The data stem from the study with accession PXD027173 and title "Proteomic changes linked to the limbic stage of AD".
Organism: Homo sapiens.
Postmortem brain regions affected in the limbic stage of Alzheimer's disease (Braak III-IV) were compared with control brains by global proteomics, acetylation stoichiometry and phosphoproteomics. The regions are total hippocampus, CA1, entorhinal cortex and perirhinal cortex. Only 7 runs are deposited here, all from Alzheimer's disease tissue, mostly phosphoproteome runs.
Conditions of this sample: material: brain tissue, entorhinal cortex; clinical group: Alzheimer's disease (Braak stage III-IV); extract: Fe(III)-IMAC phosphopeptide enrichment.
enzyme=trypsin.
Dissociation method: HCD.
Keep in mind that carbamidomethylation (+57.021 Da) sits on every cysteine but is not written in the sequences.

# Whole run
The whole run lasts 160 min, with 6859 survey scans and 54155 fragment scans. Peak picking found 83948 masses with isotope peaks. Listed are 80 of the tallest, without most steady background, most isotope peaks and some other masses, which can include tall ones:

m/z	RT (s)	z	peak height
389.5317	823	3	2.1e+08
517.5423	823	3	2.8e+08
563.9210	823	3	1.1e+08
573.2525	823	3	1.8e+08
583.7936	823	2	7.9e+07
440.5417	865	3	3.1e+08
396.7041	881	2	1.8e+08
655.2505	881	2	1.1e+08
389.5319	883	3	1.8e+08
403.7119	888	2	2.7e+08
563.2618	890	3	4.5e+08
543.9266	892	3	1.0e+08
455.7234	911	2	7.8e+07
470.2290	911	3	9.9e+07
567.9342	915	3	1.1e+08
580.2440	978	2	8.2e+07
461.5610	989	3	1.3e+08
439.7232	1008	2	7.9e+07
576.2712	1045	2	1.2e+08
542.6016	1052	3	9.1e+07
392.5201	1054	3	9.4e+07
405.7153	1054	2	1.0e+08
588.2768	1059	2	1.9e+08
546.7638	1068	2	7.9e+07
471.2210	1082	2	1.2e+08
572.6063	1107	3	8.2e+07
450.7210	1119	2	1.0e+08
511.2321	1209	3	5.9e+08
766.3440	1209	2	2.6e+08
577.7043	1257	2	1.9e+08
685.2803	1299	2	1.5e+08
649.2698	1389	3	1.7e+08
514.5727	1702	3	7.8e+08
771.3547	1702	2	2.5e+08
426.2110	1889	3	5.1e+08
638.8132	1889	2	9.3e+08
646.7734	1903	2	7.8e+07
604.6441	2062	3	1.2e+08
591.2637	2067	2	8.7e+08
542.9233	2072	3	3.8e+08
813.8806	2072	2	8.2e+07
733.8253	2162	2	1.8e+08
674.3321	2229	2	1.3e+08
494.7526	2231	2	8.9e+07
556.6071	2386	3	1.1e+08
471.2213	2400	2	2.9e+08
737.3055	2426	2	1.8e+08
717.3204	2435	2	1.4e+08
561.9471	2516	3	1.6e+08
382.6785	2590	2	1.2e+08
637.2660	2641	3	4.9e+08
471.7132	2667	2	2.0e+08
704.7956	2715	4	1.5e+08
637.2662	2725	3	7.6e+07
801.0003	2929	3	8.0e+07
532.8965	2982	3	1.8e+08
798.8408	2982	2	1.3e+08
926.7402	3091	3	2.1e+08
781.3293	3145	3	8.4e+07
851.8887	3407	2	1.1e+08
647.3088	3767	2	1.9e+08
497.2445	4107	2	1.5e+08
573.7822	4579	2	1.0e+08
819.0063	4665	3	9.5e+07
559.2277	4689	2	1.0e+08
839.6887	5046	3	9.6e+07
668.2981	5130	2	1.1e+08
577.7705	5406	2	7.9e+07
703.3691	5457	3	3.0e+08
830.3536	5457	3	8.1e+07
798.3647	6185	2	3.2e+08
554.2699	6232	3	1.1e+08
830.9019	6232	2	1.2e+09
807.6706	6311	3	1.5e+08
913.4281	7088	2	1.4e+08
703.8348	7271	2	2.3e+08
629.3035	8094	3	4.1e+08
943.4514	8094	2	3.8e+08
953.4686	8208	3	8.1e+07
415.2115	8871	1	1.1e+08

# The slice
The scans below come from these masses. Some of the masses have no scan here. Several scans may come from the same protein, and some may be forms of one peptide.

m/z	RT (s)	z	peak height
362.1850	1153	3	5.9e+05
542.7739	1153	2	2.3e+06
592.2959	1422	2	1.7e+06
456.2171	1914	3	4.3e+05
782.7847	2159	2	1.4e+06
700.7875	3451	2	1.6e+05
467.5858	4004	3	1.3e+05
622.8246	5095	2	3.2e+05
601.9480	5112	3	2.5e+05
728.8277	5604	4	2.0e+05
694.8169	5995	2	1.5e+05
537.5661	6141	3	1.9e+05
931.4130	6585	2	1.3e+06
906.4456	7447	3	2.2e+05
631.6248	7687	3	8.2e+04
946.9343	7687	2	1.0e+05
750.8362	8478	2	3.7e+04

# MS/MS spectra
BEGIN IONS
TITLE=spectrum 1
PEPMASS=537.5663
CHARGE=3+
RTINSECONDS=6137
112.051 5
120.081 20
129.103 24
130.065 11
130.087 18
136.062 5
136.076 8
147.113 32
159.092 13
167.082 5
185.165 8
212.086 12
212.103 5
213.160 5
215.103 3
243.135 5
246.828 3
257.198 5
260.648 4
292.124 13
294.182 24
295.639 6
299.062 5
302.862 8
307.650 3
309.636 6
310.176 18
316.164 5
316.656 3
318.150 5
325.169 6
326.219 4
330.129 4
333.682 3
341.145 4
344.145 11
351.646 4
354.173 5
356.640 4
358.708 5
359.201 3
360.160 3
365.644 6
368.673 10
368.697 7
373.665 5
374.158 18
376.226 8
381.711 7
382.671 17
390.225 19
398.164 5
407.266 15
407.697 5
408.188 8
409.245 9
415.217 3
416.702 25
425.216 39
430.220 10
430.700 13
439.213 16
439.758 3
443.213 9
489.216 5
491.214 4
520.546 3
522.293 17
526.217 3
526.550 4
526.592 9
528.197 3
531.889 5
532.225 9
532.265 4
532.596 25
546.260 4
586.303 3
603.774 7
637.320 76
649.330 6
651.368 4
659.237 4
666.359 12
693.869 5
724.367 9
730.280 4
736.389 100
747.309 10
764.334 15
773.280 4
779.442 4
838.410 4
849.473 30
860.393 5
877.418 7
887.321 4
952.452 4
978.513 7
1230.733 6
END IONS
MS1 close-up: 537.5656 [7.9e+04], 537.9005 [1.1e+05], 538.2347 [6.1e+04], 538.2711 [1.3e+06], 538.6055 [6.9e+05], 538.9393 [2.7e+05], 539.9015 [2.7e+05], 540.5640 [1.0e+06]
Matches:
  GRS[Phospho]FMNNWEVYK - 0.99
Fragment ions: F immonium at 120.081; y1-H2O at 129.103; y1-NH3 at 130.087; Y immonium at 136.076; y1 at 147.113; W immonium at 159.092; y2 at 310.176; y5-NH3++ at 354.173; y3 at 409.245; b4-H3PO4 at 430.220; b4 at 528.197; precursor-NH3+++ at 531.889; precursor-NH3+++ iso1 at 532.225; b5 at 659.237; y5 at 724.367; b6 at 773.280; y6 at 838.410; b7 at 887.321; y7 at 952.452

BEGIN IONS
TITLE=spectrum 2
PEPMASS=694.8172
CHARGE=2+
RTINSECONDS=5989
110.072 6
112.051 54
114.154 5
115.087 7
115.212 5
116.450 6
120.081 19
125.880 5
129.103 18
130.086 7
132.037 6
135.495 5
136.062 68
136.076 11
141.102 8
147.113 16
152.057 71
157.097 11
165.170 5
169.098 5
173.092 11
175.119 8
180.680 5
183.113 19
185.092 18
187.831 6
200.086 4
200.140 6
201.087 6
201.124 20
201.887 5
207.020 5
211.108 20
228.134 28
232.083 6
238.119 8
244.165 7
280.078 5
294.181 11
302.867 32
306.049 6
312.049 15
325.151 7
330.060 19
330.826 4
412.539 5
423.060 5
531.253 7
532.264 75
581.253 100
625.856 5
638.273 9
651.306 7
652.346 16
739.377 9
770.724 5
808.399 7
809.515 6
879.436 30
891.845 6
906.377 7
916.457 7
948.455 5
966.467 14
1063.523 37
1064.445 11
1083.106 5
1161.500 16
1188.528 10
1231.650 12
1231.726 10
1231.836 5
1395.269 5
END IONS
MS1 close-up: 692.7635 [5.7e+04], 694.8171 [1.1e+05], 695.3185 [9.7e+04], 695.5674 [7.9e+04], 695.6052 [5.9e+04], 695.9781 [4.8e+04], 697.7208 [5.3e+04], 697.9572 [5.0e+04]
Matches:
  LNPSAS[Phospho]SPNFFK - 0.85
  LNPSASS[Phospho]PNFFK - 0.10
Positional isomers that this scan does not fully resolve.
Fragment ions under the best match: F immonium at 120.081; y1-H2O at 129.103; y1-NH3 at 130.086; y1 at 147.113; int PS-CO at 157.097; int PS at 185.092; a2 at 200.140; b2-NH3 at 211.108; b2 at 228.134; y2 at 294.181; y10-H3PO4++ at 532.264; y10++ at 581.253; y11++ at 638.273; y5 at 652.346; y6 at 739.377; y7-H3PO4 at 808.399; y8-H3PO4 at 879.436; y7 at 906.377; y9-H3PO4 at 966.467; y10-H3PO4 at 1063.523; y9 at 1064.445; y10 at 1161.500

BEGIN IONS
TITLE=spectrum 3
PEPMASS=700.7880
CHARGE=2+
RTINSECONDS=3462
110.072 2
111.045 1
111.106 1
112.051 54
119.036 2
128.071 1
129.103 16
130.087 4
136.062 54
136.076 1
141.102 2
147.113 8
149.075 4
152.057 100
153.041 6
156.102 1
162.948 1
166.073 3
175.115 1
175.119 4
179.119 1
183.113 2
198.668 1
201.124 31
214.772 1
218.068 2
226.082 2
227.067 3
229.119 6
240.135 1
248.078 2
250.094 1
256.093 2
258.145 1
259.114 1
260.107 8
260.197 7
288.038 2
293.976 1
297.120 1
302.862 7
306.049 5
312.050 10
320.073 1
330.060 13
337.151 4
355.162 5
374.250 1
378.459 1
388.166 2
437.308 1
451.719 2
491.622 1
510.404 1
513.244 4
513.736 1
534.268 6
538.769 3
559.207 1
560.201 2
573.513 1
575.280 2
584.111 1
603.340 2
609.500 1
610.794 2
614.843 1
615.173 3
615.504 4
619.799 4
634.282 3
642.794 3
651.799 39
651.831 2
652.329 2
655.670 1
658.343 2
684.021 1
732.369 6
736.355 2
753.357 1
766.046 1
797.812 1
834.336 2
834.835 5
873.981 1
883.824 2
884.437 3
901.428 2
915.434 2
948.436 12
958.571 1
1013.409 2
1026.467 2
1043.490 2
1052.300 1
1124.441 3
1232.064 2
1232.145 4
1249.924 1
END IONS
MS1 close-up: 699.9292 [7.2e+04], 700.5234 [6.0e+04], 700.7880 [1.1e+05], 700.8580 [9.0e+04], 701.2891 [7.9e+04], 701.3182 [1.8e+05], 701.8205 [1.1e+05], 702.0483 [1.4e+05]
Matches:
  MQQGGS[Phospho]PTPFDR - 0.35
Fragment ions: y1 at 175.119; b2 at 260.107; b3 at 388.166; y4 at 534.268; precursor-H3PO4++ at 651.799; y6 at 732.369; y9-H3PO4 at 915.434; y9 at 1013.409; y10-H3PO4 at 1043.490; y10-NH3 at 1124.441

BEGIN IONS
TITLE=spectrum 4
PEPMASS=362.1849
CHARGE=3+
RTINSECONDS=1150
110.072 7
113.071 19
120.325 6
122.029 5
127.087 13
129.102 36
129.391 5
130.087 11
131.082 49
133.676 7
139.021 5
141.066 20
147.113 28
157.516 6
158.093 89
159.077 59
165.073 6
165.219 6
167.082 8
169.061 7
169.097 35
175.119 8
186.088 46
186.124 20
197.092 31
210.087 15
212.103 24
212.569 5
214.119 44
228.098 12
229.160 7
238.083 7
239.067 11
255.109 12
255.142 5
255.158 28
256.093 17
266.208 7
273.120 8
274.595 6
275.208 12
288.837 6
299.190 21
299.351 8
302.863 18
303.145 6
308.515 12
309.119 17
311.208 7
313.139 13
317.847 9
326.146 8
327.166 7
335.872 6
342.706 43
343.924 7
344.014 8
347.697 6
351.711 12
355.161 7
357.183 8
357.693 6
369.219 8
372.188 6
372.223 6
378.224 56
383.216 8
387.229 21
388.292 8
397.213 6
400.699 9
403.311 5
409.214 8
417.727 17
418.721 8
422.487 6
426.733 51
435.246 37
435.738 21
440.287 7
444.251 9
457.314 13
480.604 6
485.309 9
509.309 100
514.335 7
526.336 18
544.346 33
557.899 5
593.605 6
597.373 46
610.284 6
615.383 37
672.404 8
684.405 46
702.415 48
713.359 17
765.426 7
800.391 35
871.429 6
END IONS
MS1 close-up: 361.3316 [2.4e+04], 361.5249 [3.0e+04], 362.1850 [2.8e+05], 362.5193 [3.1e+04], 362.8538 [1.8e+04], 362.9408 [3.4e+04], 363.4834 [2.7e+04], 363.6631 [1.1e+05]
Matches:
  VNASASS[Phospho]LKK - 0.90
  VNASAS[Phospho]SLKK - 0.05
Positional isomers that this scan does not fully resolve.
Fragment ions under the best match: y1-H2O at 129.102; y1-NH3 at 130.087; y1 at 147.113; a2 at 186.124; b2-NH3 at 197.092; b2 at 214.119; y4-H3PO4++ at 229.160; int NAS-H2O at 255.109; int NAS at 273.120; y2 at 275.208; y7-H3PO4++ at 351.711; b4-NH3 at 355.161; y6++ at 357.183; b4 at 372.188; y8-H3PO4++ at 387.229; y3 at 388.292; y7++ at 400.699; y9-H3PO4++ at 444.251; y4-H3PO4 at 457.314; y5-H3PO4 at 544.346; y6-H3PO4 at 615.383; y7-H3PO4 at 702.415; y6 at 713.359; y7 at 800.391; y8 at 871.429

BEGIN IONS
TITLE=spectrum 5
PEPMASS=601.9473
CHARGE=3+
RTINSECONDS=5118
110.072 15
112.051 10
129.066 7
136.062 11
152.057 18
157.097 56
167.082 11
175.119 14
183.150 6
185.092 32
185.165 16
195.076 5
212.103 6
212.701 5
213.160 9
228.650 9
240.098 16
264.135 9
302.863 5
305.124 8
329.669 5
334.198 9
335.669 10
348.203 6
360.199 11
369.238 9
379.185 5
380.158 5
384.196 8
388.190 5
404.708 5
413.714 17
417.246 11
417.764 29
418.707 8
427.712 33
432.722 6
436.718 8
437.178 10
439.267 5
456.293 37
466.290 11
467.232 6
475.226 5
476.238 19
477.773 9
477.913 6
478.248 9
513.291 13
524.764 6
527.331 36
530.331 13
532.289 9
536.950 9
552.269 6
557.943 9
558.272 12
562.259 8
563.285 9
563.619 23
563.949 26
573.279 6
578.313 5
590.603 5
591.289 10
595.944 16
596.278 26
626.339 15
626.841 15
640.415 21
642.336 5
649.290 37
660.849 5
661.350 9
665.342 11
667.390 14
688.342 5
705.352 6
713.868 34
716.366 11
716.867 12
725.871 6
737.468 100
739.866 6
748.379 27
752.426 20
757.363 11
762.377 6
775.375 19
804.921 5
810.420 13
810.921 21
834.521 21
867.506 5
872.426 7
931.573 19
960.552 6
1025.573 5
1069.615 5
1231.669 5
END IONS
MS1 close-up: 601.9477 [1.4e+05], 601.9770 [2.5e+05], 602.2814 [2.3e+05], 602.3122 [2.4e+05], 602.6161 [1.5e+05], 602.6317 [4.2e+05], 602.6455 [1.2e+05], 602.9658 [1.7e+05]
Matches:
  QQES[Phospho]PEASSLHILER - 0.90
Fragment ions: H immonium at 110.072; y1 at 175.119; b2-NH3 at 240.098; y5++ at 334.198; y3 at 417.246; y8++ at 477.773; y9++ at 513.291; y4 at 530.331; precursor-H2O+++ at 595.944; precursor-NH3+++ at 596.278; y11++ at 626.339; y11++ iso1 at 626.841; y12-H3PO4++ at 660.849; y5 at 667.390; y7 at 867.506; y9 at 1025.573

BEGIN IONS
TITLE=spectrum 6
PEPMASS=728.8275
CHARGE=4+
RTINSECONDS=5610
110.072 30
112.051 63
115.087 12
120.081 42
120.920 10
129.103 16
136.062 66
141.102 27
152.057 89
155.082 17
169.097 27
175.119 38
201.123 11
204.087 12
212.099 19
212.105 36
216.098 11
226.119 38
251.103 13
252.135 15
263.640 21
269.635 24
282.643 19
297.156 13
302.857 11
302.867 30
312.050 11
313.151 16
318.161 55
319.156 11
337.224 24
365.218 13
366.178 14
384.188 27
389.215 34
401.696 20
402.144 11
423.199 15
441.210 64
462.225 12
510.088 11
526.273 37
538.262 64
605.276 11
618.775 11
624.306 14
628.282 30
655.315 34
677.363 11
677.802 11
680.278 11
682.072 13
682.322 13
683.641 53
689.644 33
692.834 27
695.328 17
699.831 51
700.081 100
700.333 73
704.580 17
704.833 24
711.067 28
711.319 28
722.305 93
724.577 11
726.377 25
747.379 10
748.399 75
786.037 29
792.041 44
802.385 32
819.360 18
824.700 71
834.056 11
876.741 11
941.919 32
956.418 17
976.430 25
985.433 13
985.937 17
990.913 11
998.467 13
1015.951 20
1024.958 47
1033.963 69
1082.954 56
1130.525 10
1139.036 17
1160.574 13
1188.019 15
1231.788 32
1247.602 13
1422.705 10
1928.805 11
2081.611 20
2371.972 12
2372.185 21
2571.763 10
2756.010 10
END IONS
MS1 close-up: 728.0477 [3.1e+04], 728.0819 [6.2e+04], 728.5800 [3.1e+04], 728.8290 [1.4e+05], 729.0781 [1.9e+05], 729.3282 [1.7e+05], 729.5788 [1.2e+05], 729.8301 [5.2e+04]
Matches:
  APQSGPPLPS[Phospho]SGN[Deamidated]EQHSSASIFEHVDR - 0.75
  APQSGPPLPS[Phospho]SGNEQ[Deamidated]HSSASIFEHVDR - 0.15
Fragment ions under the best match: H immonium at 110.072; F immonium at 120.081; a2 at 141.102; int GP at 155.082; b2 at 169.097; y1 at 175.119; int SI at 201.123; int QS at 216.098; int PQ at 226.119; int GPP at 252.135; y4++ at 263.640; b3 at 297.156; int PQS at 313.151; y5-H2O++ at 319.156; int GPPL at 365.218; b4-H2O at 366.178; b4 at 384.188; y3 at 389.215; y6++ at 401.696; b5-H2O at 423.199; b5 at 441.210; y12+++ at 462.225; y4 at 526.273; b6 at 538.262; y16+++ at 605.276; y11++ at 624.306; y5 at 655.315; y12++ at 692.834; y26++++ at 711.067; y26++++ iso1 at 711.319; y19+++ at 722.305; precursor-NH3++++ at 724.577; b8 at 748.399; y6 at 802.385; y22+++ at 824.700; y17-H2O++ at 941.919; y18-H3PO4++ at 985.433; y18-H3PO4++ iso1 at 985.937; y19-H3PO4++ at 1033.963; y19++ at 1082.954; y21-H3PO4++ at 1139.036; y10 at 1160.574; y21++ at 1188.019; y11 at 1247.602

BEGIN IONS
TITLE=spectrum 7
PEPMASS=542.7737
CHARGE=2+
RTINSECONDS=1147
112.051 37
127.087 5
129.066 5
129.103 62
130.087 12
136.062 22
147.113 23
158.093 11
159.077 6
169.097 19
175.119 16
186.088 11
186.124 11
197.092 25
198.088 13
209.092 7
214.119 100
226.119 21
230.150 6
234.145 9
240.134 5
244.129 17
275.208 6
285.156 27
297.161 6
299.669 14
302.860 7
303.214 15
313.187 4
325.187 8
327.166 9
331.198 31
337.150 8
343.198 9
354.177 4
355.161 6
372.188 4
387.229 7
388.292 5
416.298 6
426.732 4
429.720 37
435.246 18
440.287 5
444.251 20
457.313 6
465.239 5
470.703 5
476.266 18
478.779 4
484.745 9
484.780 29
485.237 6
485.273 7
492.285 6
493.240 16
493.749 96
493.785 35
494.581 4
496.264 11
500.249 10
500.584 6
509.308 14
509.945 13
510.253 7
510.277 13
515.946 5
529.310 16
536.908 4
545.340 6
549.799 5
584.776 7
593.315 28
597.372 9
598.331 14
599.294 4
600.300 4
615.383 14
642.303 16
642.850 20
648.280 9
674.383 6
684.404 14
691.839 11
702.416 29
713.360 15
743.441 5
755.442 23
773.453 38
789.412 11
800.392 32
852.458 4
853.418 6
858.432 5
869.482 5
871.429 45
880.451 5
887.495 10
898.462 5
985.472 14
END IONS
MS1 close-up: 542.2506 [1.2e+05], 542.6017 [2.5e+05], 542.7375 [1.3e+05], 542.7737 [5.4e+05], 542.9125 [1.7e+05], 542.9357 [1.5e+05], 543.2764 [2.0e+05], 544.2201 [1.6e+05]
The same neutral mass as scan 4, at another charge and at about the same time. The peaks in common include scan 4's b2, b4, y1, y2, y3, y6, y7 and y8.
Matches:
  VNASASS[Phospho]LKK - 0.90
  VNASAS[Phospho]SLKK - 0.10
Positional isomers that this scan does not fully resolve.
Fragment ions under the best match: y1-H2O at 129.103; y1-NH3 at 130.087; y1 at 147.113; a2 at 186.124; b2-NH3 at 197.092; b2 at 214.119; y2 at 275.208; b3 at 285.156; b4-H2O at 354.177; b4-NH3 at 355.161; b4 at 372.188; y8-H3PO4++ at 387.229; y3 at 388.292; y9-H3PO4++ at 444.251; y4-H3PO4 at 457.313; y9++ at 493.240; precursor-H3PO4++ at 493.785; y6-H3PO4 at 615.383; y7-H3PO4 at 702.416; y6 at 713.360; y8-H3PO4 at 773.453; y7 at 800.392; y8-H2O at 853.418; y8 at 871.429; y9-H3PO4 at 887.495; y9 at 985.472

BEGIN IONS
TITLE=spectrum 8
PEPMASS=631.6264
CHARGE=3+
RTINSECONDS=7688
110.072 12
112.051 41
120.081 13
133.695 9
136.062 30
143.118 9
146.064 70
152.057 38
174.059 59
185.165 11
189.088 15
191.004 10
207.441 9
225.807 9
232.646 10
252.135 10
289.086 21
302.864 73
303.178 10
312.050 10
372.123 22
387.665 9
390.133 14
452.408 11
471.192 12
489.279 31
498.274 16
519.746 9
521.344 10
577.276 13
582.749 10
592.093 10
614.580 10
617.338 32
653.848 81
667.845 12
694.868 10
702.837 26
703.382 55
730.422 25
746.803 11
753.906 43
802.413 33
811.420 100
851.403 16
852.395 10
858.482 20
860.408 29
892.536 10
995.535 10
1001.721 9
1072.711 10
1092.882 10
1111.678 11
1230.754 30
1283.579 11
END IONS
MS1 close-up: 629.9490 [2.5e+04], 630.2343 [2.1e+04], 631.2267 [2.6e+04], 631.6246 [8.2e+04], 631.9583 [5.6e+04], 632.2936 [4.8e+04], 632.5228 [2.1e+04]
Matches:
  [Acetyl]-MDTVS[Phospho]LEHQIQSVQR - 0.99
Fragment ions: H immonium at 110.072; a1 at 146.064; b1 at 174.059; b2 at 289.086; y2 at 303.178; b3-H2O at 372.123; b3 at 390.133; b4-H2O at 471.192; y4 at 489.279; y8++ at 498.274; y5 at 617.338; y11-H3PO4++ at 653.848; y11++ at 702.837; y12-H3PO4++ at 703.382; y6 at 730.422; y13-H3PO4++ at 753.906; y14-H3PO4++ at 811.420; y14-H2O++ at 851.403; y7 at 858.482; y14++ at 860.408; y8 at 995.535

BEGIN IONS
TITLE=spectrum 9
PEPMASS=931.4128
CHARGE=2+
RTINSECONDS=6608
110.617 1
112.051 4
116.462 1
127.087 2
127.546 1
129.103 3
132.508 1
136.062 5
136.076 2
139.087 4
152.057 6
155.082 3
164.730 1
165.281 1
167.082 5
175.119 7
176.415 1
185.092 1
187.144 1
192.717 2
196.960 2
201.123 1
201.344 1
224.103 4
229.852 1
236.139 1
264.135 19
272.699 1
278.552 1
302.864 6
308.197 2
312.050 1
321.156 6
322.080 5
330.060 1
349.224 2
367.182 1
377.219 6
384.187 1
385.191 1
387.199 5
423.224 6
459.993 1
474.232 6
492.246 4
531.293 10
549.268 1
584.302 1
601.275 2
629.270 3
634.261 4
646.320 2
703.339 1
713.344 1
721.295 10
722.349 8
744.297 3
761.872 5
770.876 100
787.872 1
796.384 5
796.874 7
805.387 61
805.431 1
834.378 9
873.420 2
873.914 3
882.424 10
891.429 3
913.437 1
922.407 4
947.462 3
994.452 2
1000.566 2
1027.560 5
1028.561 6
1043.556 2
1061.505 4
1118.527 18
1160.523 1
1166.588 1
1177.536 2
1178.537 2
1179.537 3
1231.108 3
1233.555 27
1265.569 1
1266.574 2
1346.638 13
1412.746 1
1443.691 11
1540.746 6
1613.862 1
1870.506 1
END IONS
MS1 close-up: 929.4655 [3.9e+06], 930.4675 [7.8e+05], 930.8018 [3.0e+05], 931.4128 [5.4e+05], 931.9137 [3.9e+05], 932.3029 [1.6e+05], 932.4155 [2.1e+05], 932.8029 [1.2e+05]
Matches: no reliable match

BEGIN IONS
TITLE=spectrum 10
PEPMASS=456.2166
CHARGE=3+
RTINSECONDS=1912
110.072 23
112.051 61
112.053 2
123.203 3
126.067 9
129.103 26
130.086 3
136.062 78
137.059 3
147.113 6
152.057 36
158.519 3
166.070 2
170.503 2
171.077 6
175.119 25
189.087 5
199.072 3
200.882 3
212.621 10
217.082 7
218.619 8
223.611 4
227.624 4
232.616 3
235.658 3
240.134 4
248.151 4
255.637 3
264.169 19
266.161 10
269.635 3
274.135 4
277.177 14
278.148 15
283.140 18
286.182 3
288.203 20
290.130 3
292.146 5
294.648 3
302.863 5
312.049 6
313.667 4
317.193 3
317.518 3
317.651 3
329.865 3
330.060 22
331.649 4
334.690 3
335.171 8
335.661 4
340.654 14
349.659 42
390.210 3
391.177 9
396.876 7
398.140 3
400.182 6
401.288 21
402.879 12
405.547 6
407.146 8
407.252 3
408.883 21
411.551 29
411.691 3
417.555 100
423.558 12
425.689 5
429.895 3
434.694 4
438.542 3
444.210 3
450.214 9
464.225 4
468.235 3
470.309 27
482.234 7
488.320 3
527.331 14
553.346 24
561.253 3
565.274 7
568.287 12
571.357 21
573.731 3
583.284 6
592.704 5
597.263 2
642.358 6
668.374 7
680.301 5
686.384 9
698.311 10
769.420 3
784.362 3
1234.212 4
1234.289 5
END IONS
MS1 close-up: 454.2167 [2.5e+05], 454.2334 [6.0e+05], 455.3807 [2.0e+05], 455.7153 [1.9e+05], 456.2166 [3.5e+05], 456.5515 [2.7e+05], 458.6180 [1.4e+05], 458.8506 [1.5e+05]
Matches:
  HKSETDTS[Phospho]LIR - 0.99
Fragment ions: H immonium at 110.072; y1 at 175.119; b4-H2O++ at 232.616; y4-H3PO4++ at 235.658; b2-H2O at 248.151; b2 at 266.161; b5-H2O++ at 283.140; y5-H3PO4++ at 286.182; y2 at 288.203; b5++ at 292.146; y5++ at 335.171; b6-H2O++ at 340.654; b6++ at 349.659; b7-H2O++ at 391.177; b7++ at 400.182; y3 at 401.288; precursor-H3PO4+++ at 423.558; b8-H3PO4++ at 434.694; precursor-H2O+++ at 450.214; b4-H2O at 464.225; y4-H3PO4 at 470.309; b4 at 482.234; b5-H2O at 565.274; y4 at 568.287; y5-H3PO4 at 571.357; b5 at 583.284; b6-H2O at 680.301; y6-H3PO4 at 686.384; b6 at 698.311; y6 at 784.362

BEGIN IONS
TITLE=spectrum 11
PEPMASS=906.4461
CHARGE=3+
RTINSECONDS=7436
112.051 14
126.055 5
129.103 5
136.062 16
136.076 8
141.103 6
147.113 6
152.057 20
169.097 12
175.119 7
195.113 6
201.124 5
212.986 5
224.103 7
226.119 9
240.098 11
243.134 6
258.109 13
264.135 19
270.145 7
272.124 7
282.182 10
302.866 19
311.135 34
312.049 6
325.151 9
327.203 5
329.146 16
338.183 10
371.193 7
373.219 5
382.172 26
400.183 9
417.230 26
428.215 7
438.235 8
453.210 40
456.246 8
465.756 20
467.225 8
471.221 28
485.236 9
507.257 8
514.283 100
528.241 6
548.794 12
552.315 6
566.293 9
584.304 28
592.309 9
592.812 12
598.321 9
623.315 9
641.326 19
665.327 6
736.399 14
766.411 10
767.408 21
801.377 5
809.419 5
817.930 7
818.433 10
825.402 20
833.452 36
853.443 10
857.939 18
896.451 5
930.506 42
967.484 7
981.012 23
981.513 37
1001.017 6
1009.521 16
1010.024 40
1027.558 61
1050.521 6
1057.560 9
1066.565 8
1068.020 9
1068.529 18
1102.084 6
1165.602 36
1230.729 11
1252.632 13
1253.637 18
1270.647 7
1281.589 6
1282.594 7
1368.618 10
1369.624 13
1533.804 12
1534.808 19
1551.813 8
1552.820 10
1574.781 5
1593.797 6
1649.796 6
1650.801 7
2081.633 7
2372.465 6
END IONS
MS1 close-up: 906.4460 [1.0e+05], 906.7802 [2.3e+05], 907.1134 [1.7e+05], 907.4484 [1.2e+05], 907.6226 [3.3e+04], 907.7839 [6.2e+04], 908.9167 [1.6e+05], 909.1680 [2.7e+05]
Matches:
  EQAAALGPASATPALSSS[Phospho]PPPPSTLYR - 0.95
Fragment ions: Y immonium at 136.076; int PA-CO at 141.103; int PA at 169.097; y1 at 175.119; int PP at 195.113; int LS at 201.124; int GPA at 226.119; b2-H2O at 240.098; b2 at 258.109; int ATP at 270.145; int PAL at 282.182; b3-H2O at 311.135; int AAAL at 327.203; b3 at 329.146; y2 at 338.183; b4-H2O at 382.172; b4 at 400.183; y7++ at 417.230; int PASAT at 428.215; b5-H2O at 453.210; int PALSS at 456.246; y8++ at 465.756; b5 at 471.221; y9++ at 514.283; y10-H3PO4++ at 548.794; y4 at 552.315; b6-H2O at 566.293; b6 at 584.304; y11-H3PO4++ at 592.309; y11-H3PO4++ iso1 at 592.812; b7-H2O at 623.315; b7 at 641.326; y6 at 736.399; b9 at 809.419; y15++ at 825.402; y7 at 833.452; b10 at 896.451; y8 at 930.506; b11 at 967.484; y9 at 1027.558; b12-H2O at 1050.521; b12 at 1068.529; y12-H3PO4 at 1270.647; y11 at 1281.589; y11 iso1 at 1282.594; y12 at 1368.618; y12 iso1 at 1369.624; y15-H3PO4 at 1551.813; y15-H3PO4 iso1 at 1552.820; y15 at 1649.796; y15 iso1 at 1650.801

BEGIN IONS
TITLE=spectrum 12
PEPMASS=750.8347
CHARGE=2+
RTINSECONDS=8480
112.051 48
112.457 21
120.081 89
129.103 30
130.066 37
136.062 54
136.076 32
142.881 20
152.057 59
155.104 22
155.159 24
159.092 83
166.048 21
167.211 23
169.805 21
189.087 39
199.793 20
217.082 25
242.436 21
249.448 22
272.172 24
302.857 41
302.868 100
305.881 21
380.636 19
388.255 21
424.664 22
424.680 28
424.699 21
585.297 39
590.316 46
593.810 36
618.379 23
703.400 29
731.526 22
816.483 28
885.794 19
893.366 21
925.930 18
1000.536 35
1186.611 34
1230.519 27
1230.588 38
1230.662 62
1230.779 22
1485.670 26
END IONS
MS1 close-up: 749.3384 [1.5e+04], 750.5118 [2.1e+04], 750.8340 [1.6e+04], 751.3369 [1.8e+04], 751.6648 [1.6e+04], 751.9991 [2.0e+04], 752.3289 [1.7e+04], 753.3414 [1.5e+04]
Matches:
  SEWS[Phospho]DLLSDLQK - 0.99
Fragment ions: y1-H2O at 129.103; W immonium at 159.092; a2 at 189.087; b2 at 217.082; y3 at 388.255; y5 at 590.316; y10-H3PO4++ at 593.810; y6 at 703.400; y7 at 816.483; y9-H3PO4 at 1000.536; y10-H3PO4 at 1186.611

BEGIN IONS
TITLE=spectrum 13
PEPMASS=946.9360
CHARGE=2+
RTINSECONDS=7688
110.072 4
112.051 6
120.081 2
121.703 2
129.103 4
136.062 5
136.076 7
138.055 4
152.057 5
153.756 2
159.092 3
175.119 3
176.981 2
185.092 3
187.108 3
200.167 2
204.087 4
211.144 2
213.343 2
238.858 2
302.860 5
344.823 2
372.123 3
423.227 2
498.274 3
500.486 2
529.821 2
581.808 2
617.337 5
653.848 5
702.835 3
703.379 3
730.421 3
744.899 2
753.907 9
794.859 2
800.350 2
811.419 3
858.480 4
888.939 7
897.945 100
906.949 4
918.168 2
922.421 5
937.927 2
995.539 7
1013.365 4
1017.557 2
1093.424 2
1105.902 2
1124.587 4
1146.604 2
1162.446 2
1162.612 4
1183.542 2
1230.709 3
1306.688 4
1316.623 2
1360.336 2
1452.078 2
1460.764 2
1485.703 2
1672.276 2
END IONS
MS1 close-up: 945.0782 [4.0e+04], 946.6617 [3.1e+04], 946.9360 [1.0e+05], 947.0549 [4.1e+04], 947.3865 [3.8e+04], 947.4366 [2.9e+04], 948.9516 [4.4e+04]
Same neutral mass as scan 8, in a different charge state and at about the same time. Recurring here: scan 8's y5, y6, y7, y8, y8++ and y11++.
Matches:
  [Acetyl]-MDTVS[Phospho]LEHQIQSVQR - 0.99
Fragment ions: H immonium at 110.072; y1 at 175.119; int SV at 187.108; b3-H2O at 372.123; y8++ at 498.274; y5 at 617.337; y11-H3PO4++ at 653.848; y11++ at 702.835; y12-H3PO4++ at 703.379; y6 at 730.421; y13-H3PO4++ at 753.907; b7-H3PO4 at 800.350; y14-H3PO4++ at 811.419; y7 at 858.480; precursor-H3PO4++ at 897.945; precursor-H2O++ at 937.927; y8 at 995.539; y9 at 1124.587; y11-H3PO4 at 1306.688

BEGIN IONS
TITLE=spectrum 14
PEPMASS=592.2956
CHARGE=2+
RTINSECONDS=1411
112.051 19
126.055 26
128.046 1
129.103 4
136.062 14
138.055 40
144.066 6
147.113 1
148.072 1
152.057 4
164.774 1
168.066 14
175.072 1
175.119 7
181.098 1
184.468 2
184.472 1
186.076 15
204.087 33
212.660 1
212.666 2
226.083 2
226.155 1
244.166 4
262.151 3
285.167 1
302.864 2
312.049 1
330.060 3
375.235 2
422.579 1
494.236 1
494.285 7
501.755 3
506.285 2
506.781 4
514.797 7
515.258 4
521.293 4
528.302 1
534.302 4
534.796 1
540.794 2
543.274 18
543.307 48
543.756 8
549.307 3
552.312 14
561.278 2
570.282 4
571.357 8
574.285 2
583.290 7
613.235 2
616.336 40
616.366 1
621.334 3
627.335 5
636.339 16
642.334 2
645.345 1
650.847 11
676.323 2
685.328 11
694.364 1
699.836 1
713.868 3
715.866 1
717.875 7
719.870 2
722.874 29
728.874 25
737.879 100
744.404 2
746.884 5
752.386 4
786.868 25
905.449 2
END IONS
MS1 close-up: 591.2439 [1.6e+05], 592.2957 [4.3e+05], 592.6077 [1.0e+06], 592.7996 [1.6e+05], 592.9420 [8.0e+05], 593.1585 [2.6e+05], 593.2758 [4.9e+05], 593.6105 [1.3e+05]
Matches:
  TTSRS[Phospho]PVLSR - 0.55
  T[Phospho]TSRSPVLSR - 0.15
  TTS[Phospho]RSPVLSR - 0.10
Positional isomers that this scan does not fully resolve.
Fragment ions under the best match: y1 at 175.119; y2 at 262.151; y3 at 375.235; b5-H3PO4 at 515.258; precursor-H3PO4++ at 543.307; y5 at 571.357; precursor-H2O++ at 583.290; b5 at 613.235

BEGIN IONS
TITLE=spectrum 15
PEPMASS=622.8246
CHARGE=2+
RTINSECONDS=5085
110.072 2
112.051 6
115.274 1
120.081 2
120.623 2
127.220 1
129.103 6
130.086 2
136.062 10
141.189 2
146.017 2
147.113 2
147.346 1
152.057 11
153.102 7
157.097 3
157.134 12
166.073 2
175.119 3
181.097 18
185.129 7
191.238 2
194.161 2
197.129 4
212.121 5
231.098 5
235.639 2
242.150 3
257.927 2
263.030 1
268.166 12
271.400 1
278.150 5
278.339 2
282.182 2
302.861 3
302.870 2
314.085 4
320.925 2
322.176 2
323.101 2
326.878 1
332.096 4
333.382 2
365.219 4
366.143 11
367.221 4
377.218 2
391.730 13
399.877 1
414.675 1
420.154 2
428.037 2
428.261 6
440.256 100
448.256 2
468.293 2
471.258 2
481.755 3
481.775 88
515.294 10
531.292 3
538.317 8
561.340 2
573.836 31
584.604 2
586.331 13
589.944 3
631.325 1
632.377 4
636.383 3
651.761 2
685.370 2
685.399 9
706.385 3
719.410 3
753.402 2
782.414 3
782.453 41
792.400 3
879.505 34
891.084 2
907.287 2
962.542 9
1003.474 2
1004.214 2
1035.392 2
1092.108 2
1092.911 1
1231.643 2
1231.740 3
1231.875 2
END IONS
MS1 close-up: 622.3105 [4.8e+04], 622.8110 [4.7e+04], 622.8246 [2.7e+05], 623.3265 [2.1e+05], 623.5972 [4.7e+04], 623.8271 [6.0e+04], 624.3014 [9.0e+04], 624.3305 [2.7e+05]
Matches:
  AIT[Phospho]PPVASPVGR - 0.99
Fragment ions: int VG-CO at 129.103; int VG at 157.097; a2 at 157.134; y1 at 175.119; b2 at 185.129; int PV at 197.129; b3-H3PO4 at 268.166; b4-H3PO4 at 365.219; b3 at 366.143; y8++ at 391.730; y4 at 428.261; y9++ at 440.256; y10-H3PO4++ at 481.775; y5 at 515.294; y11-H3PO4++ at 538.317; b6-H3PO4 at 561.340; precursor-H3PO4++ at 573.836; y6 at 586.331; b7-H3PO4 at 632.377; y7 at 685.399; b8-H3PO4 at 719.410; y8 at 782.453; y9 at 879.505; y10-H3PO4 at 962.542

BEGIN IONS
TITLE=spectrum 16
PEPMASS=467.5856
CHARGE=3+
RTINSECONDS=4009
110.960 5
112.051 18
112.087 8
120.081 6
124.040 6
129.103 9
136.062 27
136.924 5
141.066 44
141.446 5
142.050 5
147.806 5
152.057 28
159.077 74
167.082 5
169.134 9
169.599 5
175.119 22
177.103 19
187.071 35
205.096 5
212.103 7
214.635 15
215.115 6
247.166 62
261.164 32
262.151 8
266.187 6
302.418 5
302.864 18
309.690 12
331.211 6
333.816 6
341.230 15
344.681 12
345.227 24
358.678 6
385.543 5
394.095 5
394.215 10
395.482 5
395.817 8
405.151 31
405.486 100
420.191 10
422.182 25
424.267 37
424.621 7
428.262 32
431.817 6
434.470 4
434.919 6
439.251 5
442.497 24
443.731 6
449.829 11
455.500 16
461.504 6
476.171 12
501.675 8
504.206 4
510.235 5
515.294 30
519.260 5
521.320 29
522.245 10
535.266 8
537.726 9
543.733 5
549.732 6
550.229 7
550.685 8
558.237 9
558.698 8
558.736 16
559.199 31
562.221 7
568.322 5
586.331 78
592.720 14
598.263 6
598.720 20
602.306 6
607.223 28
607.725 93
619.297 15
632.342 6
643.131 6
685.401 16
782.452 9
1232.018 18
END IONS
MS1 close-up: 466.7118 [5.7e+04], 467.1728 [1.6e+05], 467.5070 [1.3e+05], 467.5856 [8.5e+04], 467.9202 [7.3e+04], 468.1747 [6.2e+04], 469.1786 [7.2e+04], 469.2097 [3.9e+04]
Compared with scan 15, the neutral mass is about 156.10 Da heavier. Shared peaks include that scan's y1, y4, y5, y6, y7 and y8. Moved by the same mass: scan 15's b2 to 341.230 (b3 here), b3 to 522.245 (b4 here).
Matches:
  RAIT[Phospho]PPVASPVGR - 0.99
Fragment ions: R-NH3 immonium at 112.087; y1 at 175.119; y4++ at 214.635; y2-NH3 at 215.115; b5-H3PO4++ at 261.164; b6-H3PO4++ at 309.690; y3 at 331.211; b3 at 341.230; b6++ at 358.678; b4-H3PO4 at 424.267; y4 at 428.262; b8++ at 443.731; y5 at 515.294; b5-H3PO4 at 521.320; b4 at 522.245; y6-H2O at 568.322; y6 at 586.331; b5 at 619.297; y7 at 685.401; y8 at 782.452

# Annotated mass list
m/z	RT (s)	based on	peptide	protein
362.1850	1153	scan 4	VNASASS[Phospho]LKK (site uncertain)	FSCN1
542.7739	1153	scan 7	VNASASS[Phospho]LKK (site uncertain)	FSCN1
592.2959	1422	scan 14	TTSRS[Phospho]PVLSR (site uncertain)	MAP4K4
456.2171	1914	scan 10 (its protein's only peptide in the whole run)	HKSETDTS[Phospho]LIR	CCT6A (rests on one peptide)
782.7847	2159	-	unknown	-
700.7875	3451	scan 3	MQQGGS[Phospho]PTPFDR (only a guess)	PFKM, if the peptide is right
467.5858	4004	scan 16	RAIT[Phospho]PPVASPVGR	TRAPPC14
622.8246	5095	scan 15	AIT[Phospho]PPVASPVGR	TRAPPC14
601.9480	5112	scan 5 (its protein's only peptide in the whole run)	QQES[Phospho]PEASSLHILER	ANKRD24 (rests on one peptide)
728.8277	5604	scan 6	APQSGPPLPS[Phospho]SGN[Deamidated]EQHSSASIFEHVDR (uncertain)	KIAA1549
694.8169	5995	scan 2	LNPSAS[Phospho]SPNFFK (site uncertain)	TBC1D1
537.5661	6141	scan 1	GRS[Phospho]FMNNWEVYK	PFKM
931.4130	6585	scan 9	unknown	-
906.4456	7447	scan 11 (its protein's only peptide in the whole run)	EQAAALGPASATPALSSS[Phospho]PPPPSTLYR	NYAP2 (rests on one peptide)
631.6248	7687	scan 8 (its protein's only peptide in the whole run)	[Acetyl]-MDTVS[Phospho]LEHQIQSVQR	CCDC92B (rests on one peptide)
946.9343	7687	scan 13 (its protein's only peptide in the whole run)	[Acetyl]-MDTVS[Phospho]LEHQIQSVQR	CCDC92B (rests on one peptide)
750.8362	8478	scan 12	SEWS[Phospho]DLLSDLQK	PFKM

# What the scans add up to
- Scans 1 and 12: 2 peptides of ATP-dependent 6-phosphofructokinase, muscle type (PFKM, P08237). These scans cover residues 130-141 and 375-386 of its 780 residues. Scan 3 may belong here too.
- Scans 15 and 16: 2 peptides of Trafficking protein particle complex subunit 14 (TRAPPC14, Q8WVR3). These scans cover residues 538-550 of its 580 residues.